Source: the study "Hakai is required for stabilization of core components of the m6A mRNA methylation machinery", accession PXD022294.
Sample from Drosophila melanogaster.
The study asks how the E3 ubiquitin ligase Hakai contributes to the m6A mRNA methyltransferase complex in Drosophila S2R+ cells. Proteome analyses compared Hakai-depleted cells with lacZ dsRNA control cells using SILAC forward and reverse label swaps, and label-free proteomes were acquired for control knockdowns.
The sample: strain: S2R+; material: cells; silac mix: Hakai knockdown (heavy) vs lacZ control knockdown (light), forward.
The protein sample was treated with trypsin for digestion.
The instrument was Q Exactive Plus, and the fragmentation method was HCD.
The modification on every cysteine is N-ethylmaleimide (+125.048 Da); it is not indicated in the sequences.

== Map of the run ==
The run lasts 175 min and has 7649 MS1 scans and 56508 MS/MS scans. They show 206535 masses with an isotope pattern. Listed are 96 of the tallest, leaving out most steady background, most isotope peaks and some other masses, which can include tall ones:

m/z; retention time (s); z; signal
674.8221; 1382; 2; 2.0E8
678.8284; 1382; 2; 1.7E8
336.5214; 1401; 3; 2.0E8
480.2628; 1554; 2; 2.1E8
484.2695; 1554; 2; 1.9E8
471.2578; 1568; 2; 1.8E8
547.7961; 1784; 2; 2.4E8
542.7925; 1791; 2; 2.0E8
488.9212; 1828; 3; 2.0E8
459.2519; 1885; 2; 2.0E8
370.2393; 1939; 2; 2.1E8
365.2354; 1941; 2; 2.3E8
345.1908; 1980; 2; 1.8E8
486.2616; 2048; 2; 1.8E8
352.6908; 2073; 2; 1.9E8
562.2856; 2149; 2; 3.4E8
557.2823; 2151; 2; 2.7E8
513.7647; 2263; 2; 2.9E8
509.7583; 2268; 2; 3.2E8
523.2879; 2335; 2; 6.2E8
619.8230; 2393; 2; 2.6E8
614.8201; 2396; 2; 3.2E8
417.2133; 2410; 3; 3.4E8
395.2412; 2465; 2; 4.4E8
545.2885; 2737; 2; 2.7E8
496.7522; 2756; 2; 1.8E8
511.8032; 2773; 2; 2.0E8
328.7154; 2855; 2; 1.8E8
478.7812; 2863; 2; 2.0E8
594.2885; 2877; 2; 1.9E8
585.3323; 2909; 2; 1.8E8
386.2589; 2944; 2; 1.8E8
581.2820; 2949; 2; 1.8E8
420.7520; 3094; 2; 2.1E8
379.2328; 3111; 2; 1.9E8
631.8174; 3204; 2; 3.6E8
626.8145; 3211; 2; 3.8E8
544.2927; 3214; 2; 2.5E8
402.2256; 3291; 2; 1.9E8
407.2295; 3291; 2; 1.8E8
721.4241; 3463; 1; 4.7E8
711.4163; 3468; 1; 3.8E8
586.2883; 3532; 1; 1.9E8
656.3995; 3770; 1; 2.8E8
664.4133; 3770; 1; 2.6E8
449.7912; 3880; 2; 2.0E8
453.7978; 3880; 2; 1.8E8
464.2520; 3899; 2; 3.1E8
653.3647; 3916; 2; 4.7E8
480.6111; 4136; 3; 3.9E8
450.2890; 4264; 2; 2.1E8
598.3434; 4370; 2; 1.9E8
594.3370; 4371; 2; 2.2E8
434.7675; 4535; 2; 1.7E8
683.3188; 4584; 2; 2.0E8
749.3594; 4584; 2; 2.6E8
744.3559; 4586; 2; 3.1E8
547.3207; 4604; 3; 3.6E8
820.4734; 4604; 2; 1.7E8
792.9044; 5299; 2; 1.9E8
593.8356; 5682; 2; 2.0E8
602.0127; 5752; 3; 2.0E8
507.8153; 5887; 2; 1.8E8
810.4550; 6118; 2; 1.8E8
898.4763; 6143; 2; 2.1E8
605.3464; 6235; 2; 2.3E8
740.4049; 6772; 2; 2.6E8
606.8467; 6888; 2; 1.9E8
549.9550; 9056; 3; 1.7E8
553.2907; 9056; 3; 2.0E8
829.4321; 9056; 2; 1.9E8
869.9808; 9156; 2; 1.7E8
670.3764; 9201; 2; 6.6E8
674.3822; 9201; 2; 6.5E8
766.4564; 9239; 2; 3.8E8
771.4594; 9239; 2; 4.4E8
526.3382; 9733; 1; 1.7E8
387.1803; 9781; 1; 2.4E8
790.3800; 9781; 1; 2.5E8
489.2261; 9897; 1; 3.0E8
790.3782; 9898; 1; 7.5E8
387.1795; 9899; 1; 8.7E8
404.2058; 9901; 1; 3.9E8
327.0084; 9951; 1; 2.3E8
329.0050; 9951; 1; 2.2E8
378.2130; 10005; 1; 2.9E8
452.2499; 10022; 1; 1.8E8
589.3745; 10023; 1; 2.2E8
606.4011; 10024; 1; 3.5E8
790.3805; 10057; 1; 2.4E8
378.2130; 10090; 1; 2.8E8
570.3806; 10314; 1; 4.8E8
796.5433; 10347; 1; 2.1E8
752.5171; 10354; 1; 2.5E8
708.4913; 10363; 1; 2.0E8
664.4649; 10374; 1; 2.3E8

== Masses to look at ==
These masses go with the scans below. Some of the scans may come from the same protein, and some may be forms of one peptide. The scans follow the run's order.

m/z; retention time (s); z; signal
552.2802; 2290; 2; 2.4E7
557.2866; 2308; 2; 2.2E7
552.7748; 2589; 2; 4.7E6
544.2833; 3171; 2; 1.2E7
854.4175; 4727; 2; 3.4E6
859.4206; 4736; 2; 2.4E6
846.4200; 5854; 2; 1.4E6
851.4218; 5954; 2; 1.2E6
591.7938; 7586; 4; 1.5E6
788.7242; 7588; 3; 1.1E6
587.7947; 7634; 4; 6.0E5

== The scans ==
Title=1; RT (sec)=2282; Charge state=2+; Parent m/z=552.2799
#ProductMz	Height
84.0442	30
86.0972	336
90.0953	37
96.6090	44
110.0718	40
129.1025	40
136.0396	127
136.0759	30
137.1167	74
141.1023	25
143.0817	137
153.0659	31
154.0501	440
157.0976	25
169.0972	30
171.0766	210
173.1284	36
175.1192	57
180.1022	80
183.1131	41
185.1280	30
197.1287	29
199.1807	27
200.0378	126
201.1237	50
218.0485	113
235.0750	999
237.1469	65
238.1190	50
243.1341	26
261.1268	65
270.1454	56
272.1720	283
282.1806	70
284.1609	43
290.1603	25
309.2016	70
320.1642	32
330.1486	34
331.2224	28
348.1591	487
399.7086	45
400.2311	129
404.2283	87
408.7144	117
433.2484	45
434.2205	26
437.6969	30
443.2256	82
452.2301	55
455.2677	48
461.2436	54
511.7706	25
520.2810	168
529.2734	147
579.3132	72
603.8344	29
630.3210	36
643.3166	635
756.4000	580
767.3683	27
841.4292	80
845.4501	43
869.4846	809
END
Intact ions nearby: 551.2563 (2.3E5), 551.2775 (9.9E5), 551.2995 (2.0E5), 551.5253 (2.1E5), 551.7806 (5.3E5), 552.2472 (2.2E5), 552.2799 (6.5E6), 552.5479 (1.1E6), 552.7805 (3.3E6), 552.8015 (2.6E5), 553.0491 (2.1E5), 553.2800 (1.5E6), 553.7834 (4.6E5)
Best hit: SM(+15.99)LLNEQPR - 99%
What each peak is:
- 84.0442: imm(E-18)
- 86.0972: imm(L/I)
- 171.0766: b2-64
- 175.1192: y1
- 235.0750: b2
- 261.1268: int. M(+15.99)L
- 272.1720: y2
- 284.1609: b3-64
- 320.1642: a3
- 330.1486: b3-18
- 348.1591: b3
- 400.2311: y3
- 433.2484: a4
- 461.2436: b4
- 520.2810: prec-64^2+
- 529.2734: y4
- 643.3166: y5
- 756.4000: y6
- 869.4846: y7

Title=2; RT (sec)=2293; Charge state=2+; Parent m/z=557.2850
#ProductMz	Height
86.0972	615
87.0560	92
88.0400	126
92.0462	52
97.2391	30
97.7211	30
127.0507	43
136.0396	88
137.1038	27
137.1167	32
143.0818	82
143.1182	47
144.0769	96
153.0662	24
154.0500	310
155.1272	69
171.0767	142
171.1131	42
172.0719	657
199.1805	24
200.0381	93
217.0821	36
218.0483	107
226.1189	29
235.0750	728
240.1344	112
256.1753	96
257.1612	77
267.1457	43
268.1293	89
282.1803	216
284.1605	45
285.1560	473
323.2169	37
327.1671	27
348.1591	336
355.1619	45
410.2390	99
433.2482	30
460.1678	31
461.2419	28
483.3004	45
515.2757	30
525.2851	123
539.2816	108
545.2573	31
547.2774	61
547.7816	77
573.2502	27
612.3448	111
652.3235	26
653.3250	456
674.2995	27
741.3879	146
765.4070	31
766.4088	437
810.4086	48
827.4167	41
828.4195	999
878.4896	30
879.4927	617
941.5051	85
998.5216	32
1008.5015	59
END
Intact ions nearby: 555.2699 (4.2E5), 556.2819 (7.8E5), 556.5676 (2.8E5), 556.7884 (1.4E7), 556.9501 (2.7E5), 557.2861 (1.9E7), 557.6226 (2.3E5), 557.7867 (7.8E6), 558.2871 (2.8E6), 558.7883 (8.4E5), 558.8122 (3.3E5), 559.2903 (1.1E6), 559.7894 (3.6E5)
Against scan 1, this peptide measures about 10.01 Da heavier. Recurring here: scan 1's b2, b3 and b4. Moved by the same mass: that scan's y2 to 282.1803, y3 to 410.2390, y4 to 539.2816, y5 to 653.3250, y6 to 766.4088.
Best hit: SM(+15.99)LLNEQPR(+10.01) - 99%
What each peak is:
- 86.0972: imm(L/I)
- 87.0560: imm(N)
- 171.0767: b2-64
- 226.1189: int. QP
- 235.0750: b2
- 282.1803: y2
- 284.1605: b3-64
- 327.1671: y5^2+
- 348.1591: b3
- 355.1619: int. EQP
- 410.2390: y3
- 433.2482: a4
- 461.2419: b4
- 525.2851: prec-64^2+
- 539.2816: y4
- 653.3250: y5
- 766.4088: y6
- 879.4927: y7

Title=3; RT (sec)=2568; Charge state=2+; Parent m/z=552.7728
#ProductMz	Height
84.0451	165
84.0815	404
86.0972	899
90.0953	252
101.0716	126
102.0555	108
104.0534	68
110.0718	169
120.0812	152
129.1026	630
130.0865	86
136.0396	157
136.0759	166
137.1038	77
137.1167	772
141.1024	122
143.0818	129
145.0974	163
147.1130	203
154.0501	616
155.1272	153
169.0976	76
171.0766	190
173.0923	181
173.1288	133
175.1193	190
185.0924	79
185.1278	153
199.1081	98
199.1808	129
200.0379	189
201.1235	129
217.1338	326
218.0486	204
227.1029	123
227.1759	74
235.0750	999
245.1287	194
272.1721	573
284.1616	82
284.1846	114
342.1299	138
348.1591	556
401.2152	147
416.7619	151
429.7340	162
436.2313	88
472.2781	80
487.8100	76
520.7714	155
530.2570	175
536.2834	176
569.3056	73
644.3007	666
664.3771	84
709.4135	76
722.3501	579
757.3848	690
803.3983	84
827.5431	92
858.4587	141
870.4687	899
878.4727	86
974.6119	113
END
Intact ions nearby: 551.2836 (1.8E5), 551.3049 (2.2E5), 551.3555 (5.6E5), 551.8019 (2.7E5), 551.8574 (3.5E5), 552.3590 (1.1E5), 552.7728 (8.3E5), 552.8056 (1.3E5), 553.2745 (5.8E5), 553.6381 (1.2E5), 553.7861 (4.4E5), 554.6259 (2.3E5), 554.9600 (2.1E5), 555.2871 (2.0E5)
Compared with scan 1, this peptide measures about 0.99 Da heavier. Recurring here: that scan's b2, b3, y1 and y2. Shifted by that mass: that scan's y3 to 401.2152, y4 to 530.2570, y5 to 644.3007, y6 to 757.3848, y7 to 870.4687.
Best hit: SM(+15.99)LLNEQ(+0.98)PR - 99%
What each peak is:
- 84.0451: imm(E-18)
- 86.0972: imm(L/I)
- 102.0555: imm(E)
- 104.0534: imm(M)
- 171.0766: b2-64
- 175.1193: y1
- 235.0750: b2
- 272.1721: y2
- 284.1616: b3-64
- 348.1591: b3
- 401.2152: y3
- 520.7714: prec-64^2+
- 530.2570: y4
- 644.3007: y5
- 757.3848: y6
- 870.4687: y7

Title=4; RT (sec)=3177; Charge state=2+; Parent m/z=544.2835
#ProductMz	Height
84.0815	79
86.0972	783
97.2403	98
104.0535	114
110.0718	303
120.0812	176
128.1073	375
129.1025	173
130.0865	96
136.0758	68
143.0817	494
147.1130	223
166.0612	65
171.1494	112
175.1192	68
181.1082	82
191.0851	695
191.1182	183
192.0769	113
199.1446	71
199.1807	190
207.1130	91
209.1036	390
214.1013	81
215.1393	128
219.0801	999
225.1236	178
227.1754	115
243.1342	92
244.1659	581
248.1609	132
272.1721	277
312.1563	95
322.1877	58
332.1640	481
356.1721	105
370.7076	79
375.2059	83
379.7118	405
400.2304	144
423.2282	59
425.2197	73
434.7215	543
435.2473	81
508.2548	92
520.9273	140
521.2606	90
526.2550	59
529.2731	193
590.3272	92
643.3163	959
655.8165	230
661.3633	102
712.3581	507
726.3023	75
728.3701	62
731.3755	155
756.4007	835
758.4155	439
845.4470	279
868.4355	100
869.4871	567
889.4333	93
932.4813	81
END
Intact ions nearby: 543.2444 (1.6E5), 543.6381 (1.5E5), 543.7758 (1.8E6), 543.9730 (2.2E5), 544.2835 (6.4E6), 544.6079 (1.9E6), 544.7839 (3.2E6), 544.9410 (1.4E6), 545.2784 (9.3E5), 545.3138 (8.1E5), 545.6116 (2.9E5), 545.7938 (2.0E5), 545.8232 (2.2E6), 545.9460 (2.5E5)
Relative to scan 1, the neutral mass is about 15.99 Da lighter. The peaks in common include that scan's y1, y2, y3, y4, y5, y6 and y7. Shifted by that mass: that scan's b2 to 219.0801, b3 to 332.1640.
Best hit: SMLLNEQPR - 99%
What each peak is:
- 86.0972: imm(L/I)
- 104.0535: imm(M)
- 175.1192: y1
- 191.0851: a2
- 199.1807: int. LL-28
- 219.0801: b2
- 227.1754: int. LL
- 272.1721: y2
- 332.1640: b3
- 400.2304: y3
- 435.2473: y7^2+
- 529.2731: y4
- 643.3163: y5
- 756.4007: y6
- 869.4871: y7

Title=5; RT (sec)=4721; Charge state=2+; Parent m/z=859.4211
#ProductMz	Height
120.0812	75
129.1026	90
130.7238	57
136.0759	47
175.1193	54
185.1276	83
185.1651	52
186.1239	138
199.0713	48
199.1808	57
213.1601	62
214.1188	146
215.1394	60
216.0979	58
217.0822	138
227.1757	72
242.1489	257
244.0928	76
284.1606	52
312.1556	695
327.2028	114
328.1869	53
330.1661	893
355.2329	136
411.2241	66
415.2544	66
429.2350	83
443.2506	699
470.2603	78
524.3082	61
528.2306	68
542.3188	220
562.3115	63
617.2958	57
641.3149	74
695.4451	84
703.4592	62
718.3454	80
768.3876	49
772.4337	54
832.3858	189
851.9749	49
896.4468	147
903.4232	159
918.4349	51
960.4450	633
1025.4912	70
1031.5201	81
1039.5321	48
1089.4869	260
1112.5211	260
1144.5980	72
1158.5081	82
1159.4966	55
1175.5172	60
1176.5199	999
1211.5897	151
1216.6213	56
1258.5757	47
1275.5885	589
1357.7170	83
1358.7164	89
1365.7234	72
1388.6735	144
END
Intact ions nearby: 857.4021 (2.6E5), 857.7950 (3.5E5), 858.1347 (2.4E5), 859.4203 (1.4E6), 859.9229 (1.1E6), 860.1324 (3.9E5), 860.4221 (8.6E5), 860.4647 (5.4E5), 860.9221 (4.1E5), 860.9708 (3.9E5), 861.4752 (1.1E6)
Best hit: DTIIVSEGANTM(+15.99)DIGR(+10.01) - 99%
What each peak is:
- 185.1276: y1
- 185.1651: int. IV-28
- 199.0713: b2-18
- 199.1808: int. II-28
- 213.1601: int. IV
- 215.1394: int. TI
- 216.0979: int. NT
- 217.0822: b2
- 227.1757: int. II
- 242.1489: y2
- 312.1556: b3-18
- 330.1661: b3
- 355.2329: y3
- 415.2544: a4
- 429.2350: int. IVSE
- 443.2506: b4
- 470.2603: y4
- 524.3082: b5-18
- 542.3188: b5
- 617.2958: y5
- 718.3454: y6
- 768.3876: y7-64
- 832.3858: y7
- 896.4468: y9-64
- 903.4232: y8
- 960.4450: y9
- 1025.4912: y10-64
- 1089.4869: y10
- 1112.5211: y11-64
- 1158.5081: y11-18
- 1159.4966: y11-17
- 1176.5199: y11
- 1211.5897: y12-64
- 1275.5885: y12
- 1388.6735: y13

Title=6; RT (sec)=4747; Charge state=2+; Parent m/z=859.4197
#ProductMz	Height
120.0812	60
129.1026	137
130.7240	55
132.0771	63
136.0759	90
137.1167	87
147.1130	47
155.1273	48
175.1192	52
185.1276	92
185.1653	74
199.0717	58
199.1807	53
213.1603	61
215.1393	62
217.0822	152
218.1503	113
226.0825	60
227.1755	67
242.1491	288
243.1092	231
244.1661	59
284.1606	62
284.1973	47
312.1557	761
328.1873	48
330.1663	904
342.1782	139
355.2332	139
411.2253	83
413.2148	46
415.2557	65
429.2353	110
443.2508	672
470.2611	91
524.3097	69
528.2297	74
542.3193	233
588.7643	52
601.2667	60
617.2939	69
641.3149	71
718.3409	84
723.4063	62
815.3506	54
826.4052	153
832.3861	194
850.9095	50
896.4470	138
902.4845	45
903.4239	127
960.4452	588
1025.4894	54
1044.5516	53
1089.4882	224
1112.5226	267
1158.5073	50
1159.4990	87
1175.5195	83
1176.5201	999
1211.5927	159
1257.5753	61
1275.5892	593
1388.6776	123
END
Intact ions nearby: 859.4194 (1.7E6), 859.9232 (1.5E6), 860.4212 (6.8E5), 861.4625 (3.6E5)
The same precursor as scan 5 and at about the same time. Recurring here: that scan's y6, y7, y8, y9, y10, y11, y12 and y13.
Best hit: DTIIVSEGANTM(+15.99)DIGR(+10.01) - 99%
What each peak is:
- 185.1276: y1
- 185.1653: int. IV-28
- 199.0717: b2-18
- 199.1807: int. II-28
- 213.1603: int. IV
- 215.1393: int. TI
- 217.0822: b2
- 227.1755: int. II
- 242.1491: y2
- 243.1092: int. GAN
- 312.1557: b3-18
- 330.1663: b3
- 355.2332: y3
- 415.2557: a4
- 429.2353: int. IVSE
- 443.2508: b4
- 470.2611: y4
- 524.3097: b5-18
- 542.3193: b5
- 588.7643: y11^2+
- 617.2939: y5
- 718.3409: y6
- 832.3861: y7
- 850.9095: prec-17^2+
- 896.4470: y9-64
- 903.4239: y8
- 960.4452: y9
- 1025.4894: y10-64
- 1089.4882: y10
- 1112.5226: y11-64
- 1158.5073: y11-18
- 1159.4990: y11-17
- 1176.5201: y11
- 1211.5927: y12-64
- 1257.5753: y12-18
- 1275.5892: y12
- 1388.6776: y13

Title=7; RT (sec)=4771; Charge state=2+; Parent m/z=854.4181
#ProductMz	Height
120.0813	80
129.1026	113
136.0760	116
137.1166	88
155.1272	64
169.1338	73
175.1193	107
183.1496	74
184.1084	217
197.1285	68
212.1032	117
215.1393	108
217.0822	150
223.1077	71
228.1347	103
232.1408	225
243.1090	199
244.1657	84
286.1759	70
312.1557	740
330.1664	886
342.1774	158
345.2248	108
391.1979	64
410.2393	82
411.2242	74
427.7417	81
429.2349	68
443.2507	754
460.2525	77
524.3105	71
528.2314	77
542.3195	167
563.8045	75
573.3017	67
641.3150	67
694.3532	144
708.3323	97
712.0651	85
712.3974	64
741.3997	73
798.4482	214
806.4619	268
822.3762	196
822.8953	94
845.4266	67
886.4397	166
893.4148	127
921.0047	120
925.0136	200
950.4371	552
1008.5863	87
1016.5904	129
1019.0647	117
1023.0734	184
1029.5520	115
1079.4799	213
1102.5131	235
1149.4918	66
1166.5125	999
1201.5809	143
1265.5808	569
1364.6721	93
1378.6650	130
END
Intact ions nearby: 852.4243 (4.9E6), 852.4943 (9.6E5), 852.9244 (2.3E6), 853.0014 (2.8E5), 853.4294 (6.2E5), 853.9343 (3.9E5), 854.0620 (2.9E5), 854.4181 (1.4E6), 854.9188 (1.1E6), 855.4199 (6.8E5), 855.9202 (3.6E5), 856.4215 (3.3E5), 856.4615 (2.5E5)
Relative to scan 6, the neutral mass is about 10.00 Da lighter. The peaks in common include scan 6's b2, b3, b4 and b5. Shifted by that mass: that scan's y1 to 175.1193, y2 to 232.1408, y3 to 345.2248, y4 to 460.2525, y6 to 708.3323.
Best hit: DTIIVSEGANTM(+15.99)DIGR - 99%
What each peak is:
- 175.1193: y1
- 197.1285: int. TI-18
- 215.1393: int. TI
- 217.0822: b2
- 232.1408: y2
- 243.1090: int. GAN
- 312.1557: b3-18
- 330.1664: b3
- 345.2248: y3
- 429.2349: int. IVSE
- 443.2507: b4
- 460.2525: y4
- 524.3105: b5-18
- 542.3195: b5
- 708.3323: y6
- 822.3762: y7
- 886.4397: y9-64
- 893.4148: y8
- 950.4371: y9
- 1079.4799: y10
- 1102.5131: y11-64
- 1149.4918: y11-17
- 1166.5125: y11
- 1201.5809: y12-64
- 1265.5808: y12
- 1378.6650: y13

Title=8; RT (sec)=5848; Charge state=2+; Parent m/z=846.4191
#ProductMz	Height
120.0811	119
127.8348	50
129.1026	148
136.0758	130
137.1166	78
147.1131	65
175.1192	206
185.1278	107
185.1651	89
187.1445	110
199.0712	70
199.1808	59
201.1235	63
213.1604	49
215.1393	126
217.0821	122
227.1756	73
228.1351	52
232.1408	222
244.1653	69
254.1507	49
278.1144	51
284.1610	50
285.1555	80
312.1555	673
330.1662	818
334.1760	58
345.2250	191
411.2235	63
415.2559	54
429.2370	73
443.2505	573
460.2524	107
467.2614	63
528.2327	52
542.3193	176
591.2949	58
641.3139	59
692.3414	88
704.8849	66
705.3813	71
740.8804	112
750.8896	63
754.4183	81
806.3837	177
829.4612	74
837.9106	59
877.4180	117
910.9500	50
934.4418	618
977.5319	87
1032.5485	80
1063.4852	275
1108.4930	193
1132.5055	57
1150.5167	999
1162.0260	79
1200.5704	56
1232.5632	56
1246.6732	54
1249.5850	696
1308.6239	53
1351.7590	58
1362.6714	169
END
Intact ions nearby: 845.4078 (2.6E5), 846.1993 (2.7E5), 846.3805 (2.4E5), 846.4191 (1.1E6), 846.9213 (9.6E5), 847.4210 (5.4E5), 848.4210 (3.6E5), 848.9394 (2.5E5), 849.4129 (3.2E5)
Against scan 7, the neutral mass is about 16.00 Da lighter. The peaks in common include scan 7's b2, b3, b4, b5, y1, y2, y3 and y4. Shifted by that mass: that scan's y6 to 692.3414, y7 to 806.3837, y8 to 877.4180, y9 to 934.4418, y10 to 1063.4852.
Best hit: DTIIVSEGANTMDIGR - 99%
What each peak is:
- 175.1192: y1
- 185.1651: int. IV-28
- 187.1445: int. TI-28
- 199.0712: b2-18
- 199.1808: int. II-28
- 213.1604: int. IV
- 215.1393: int. TI
- 217.0821: b2
- 227.1756: int. II
- 232.1408: y2
- 312.1555: b3-18
- 330.1662: b3
- 345.2250: y3
- 415.2559: a4
- 429.2370: int. IVSE
- 443.2505: b4
- 460.2524: y4
- 542.3193: b5
- 591.2949: y5
- 692.3414: y6
- 806.3837: y7
- 837.9106: prec-17^2+
- 877.4180: y8
- 934.4418: y9
- 1063.4852: y10
- 1132.5055: y11-18
- 1150.5167: y11
- 1249.5850: y12
- 1362.6714: y13

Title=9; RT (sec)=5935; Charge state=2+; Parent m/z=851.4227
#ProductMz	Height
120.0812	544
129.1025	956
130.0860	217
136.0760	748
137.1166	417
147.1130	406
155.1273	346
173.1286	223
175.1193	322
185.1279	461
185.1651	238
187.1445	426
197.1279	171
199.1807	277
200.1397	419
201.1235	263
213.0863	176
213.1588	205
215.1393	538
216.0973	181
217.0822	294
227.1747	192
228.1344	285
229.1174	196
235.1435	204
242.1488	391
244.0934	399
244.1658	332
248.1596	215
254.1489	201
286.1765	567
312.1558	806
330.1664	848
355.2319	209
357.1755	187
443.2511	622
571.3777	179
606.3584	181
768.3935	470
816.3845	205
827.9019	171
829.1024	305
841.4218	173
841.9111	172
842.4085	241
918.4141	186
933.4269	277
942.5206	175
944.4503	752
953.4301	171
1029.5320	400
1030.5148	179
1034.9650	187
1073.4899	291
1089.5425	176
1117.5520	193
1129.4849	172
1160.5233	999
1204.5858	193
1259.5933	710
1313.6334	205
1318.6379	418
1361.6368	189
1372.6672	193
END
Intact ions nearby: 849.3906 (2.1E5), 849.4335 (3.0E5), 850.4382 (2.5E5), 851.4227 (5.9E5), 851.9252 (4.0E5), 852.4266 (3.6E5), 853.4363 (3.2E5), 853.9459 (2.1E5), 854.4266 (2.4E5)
Against scan 8, the neutral mass is about 10.01 Da heavier. The peaks in common include that scan's b2, b3 and b4. Shifted by that mass: that scan's y1 to 185.1279, y2 to 242.1488, y3 to 355.2319, y7 to 816.3845, y9 to 944.4503.
Best hit: DTIIVSEGANTMDIGR(+10.01) - 99%
What each peak is:
- 185.1279: y1
- 217.0822: b2
- 242.1488: y2
- 312.1558: b3-18
- 330.1664: b3
- 355.2319: y3
- 443.2511: b4
- 816.3845: y7
- 842.4085: prec-18^2+
- 944.4503: y9
- 1073.4899: y10
- 1160.5233: y11
- 1259.5933: y12
- 1372.6672: y13

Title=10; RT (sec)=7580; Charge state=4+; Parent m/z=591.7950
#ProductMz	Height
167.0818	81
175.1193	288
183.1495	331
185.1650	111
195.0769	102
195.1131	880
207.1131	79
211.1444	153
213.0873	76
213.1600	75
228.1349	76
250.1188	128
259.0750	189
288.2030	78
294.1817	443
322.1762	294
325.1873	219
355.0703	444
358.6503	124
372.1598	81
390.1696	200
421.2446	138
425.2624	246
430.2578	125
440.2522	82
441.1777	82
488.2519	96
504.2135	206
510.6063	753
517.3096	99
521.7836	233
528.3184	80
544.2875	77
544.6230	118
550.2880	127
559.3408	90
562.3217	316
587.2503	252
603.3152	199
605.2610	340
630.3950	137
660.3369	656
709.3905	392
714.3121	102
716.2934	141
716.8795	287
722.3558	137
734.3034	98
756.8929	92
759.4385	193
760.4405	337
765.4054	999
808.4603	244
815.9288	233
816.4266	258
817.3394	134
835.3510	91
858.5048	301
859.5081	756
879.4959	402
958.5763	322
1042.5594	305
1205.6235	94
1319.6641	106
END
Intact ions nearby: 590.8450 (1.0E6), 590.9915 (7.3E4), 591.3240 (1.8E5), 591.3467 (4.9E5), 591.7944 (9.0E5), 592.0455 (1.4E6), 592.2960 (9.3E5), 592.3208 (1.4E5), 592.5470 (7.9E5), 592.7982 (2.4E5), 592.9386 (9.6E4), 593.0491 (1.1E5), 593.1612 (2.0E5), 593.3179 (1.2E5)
Best hit: (+42.01)-M(+15.99)SLNTETPLNYYAVFHHLR - 80%
What each peak is:
- 175.1193: y1
- 183.1495: int. PL-28
- 211.1444: int. PL
- 213.0873: b2-64
- 228.1349: int. LN
- 259.0750: b2-18
- 288.2030: y2
- 325.1873: int. PLN
- 372.1598: b3-18
- 390.1696: b3
- 425.2624: y3
- 440.2522: y7^2+
- 441.1777: int. NYY
- 488.2519: int. PLNY
- 504.2135: b4
- 510.6063: y12^3+
- 521.7836: y8^2+
- 544.2875: y13^3+
- 544.6230: y13^3+ 13C
- 562.3217: y4
- 587.2503: b5-18
- 603.3152: y9^2+
- 605.2610: b5
- 660.3369: y10^2+
- 709.3905: y5
- 716.2934: b6-18
- 716.8795: y11^2+
- 722.3558: int. PLNYYA
- 734.3034: b6
- 756.8929: y12-17^2+
- 765.4054: y12^2+
- 808.4603: y6
- 815.9288: y13^2+
- 816.4266: y13^2+ 13C
- 817.3394: b7-18
- 835.3510: b7
- 879.4959: y7
- 1042.5594: y8
- 1205.6235: y9
- 1319.6641: y10

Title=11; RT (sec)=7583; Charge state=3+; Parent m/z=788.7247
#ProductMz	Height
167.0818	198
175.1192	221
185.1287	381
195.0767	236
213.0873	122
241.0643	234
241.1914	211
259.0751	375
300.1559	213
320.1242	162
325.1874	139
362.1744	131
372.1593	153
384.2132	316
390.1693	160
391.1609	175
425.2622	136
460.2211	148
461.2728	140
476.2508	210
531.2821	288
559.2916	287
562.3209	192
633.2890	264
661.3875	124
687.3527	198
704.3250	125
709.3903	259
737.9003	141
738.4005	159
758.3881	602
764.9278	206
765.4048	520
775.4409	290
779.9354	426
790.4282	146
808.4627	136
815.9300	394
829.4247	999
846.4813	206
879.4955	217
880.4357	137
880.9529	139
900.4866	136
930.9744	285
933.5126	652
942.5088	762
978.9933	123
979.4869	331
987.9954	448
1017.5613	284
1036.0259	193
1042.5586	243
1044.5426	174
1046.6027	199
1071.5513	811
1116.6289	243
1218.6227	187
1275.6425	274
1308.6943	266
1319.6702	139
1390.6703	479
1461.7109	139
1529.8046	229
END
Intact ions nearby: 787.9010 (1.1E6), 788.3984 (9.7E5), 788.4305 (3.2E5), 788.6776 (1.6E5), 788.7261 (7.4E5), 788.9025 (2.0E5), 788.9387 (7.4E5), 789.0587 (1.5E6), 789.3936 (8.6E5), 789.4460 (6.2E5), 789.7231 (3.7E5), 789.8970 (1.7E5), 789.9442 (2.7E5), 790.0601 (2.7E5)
Best hit: (+42.01)-M(+15.99)SLNTETPLNYYAVFHHLR - 85%
What each peak is:
- 175.1192: y1
- 213.0873: b2-64
- 259.0751: b2-18
- 325.1874: int. PLN
- 362.1744: a3
- 372.1593: b3-18
- 390.1693: b3
- 425.2622: y3
- 562.3209: y4
- 709.3903: y5
- 765.4048: y12^2+
- 808.4627: y6
- 815.9300: y13^2+
- 879.4955: y7
- 930.9744: y15^2+
- 978.9933: y16-18^2+
- 979.4869: y16-17^2+
- 987.9954: y16^2+
- 1036.0259: y17-17^2+
- 1042.5586: y8
- 1044.5426: y17^2+
- 1319.6702: y10
- 1529.8046: y12

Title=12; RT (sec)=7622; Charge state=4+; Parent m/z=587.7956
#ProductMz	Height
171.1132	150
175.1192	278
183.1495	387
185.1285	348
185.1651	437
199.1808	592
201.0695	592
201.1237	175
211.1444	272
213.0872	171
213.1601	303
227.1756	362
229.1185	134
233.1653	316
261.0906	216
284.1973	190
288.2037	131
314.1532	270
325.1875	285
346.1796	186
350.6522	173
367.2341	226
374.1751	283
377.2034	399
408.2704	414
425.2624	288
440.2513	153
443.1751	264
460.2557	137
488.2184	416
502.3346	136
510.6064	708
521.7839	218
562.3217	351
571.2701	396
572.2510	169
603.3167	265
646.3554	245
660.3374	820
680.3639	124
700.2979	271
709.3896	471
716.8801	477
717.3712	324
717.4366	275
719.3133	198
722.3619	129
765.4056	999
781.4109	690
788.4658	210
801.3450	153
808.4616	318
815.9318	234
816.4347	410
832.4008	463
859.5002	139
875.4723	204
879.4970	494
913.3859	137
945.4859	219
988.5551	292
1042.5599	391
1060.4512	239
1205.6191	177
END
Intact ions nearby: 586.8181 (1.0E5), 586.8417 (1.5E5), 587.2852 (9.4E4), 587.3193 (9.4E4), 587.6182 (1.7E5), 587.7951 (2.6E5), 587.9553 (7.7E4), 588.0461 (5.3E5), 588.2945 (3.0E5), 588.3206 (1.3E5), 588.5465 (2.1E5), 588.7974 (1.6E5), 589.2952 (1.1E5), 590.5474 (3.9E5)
Relative to scan 11, the neutral mass is about 16.00 Da lighter. Shared peaks include scan 11's y3, y4, y5, y6, y7, y8, y12^2+ and y13^2+. Moved by the same mass: that scan's b3 to 374.1751.
Best hit: (+26.02)-M(+15.99)SLNTETPLNYYAVFHHLR - 85%
What each peak is:
- 171.1132: int. AV
- 175.1192: y1
- 183.1495: int. PL-28
- 201.1237: int. SL
- 211.1444: int. PL
- 261.0906: b2
- 288.2037: y2
- 325.1875: int. PLN
- 346.1796: a3
- 374.1751: b3
- 425.2624: y3
- 440.2513: y7^2+
- 488.2184: b4
- 510.6064: y12^3+
- 521.7839: y8^2+
- 562.3217: y4
- 603.3167: y9^2+
- 660.3374: y10^2+
- 700.2979: b6-18
- 709.3896: y5
- 716.8801: y11^2+
- 765.4056: y12^2+
- 801.3450: b7-18
- 808.4616: y6
- 815.9318: y13^2+
- 816.4347: y13^2+ 13C
- 879.4970: y7
- 1042.5599: y8
- 1205.6191: y9

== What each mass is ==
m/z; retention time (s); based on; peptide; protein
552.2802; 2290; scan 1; SM(+15.99)LLNEQPR; Hacl
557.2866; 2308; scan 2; SM(+15.99)LLNEQPR(+10.01); Hacl
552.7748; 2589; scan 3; SM(+15.99)LLNEQ(+0.98)PR; Hacl
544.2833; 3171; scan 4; SMLLNEQPR; Hacl
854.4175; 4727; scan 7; DTIIVSEGANTM(+15.99)DIGR; Hacl
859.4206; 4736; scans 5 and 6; DTIIVSEGANTM(+15.99)DIGR(+10.01); Hacl
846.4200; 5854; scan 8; DTIIVSEGANTMDIGR; Hacl
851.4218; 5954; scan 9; DTIIVSEGANTMDIGR(+10.01); Hacl
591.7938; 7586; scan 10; (+42.01)-M(+15.99)SLNTETPLNYYAVFHHLR (uncertain); Hacl, if the peptide is right
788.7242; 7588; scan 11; (+42.01)-M(+15.99)SLNTETPLNYYAVFHHLR; Hacl
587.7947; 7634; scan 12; (+26.02)-M(+15.99)SLNTETPLNYYAVFHHLR; Hacl

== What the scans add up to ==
- Scans 1, 2, 3, 4, 5, 6, 7, 8, 9, 11 and 12: 3 peptides of 2-hydroxyacyl-CoA lyase (Hacl, Q7K3B7). These scans cover residues 357-375 and 381-405 of its 568 residues. Scan 10 may belong here too.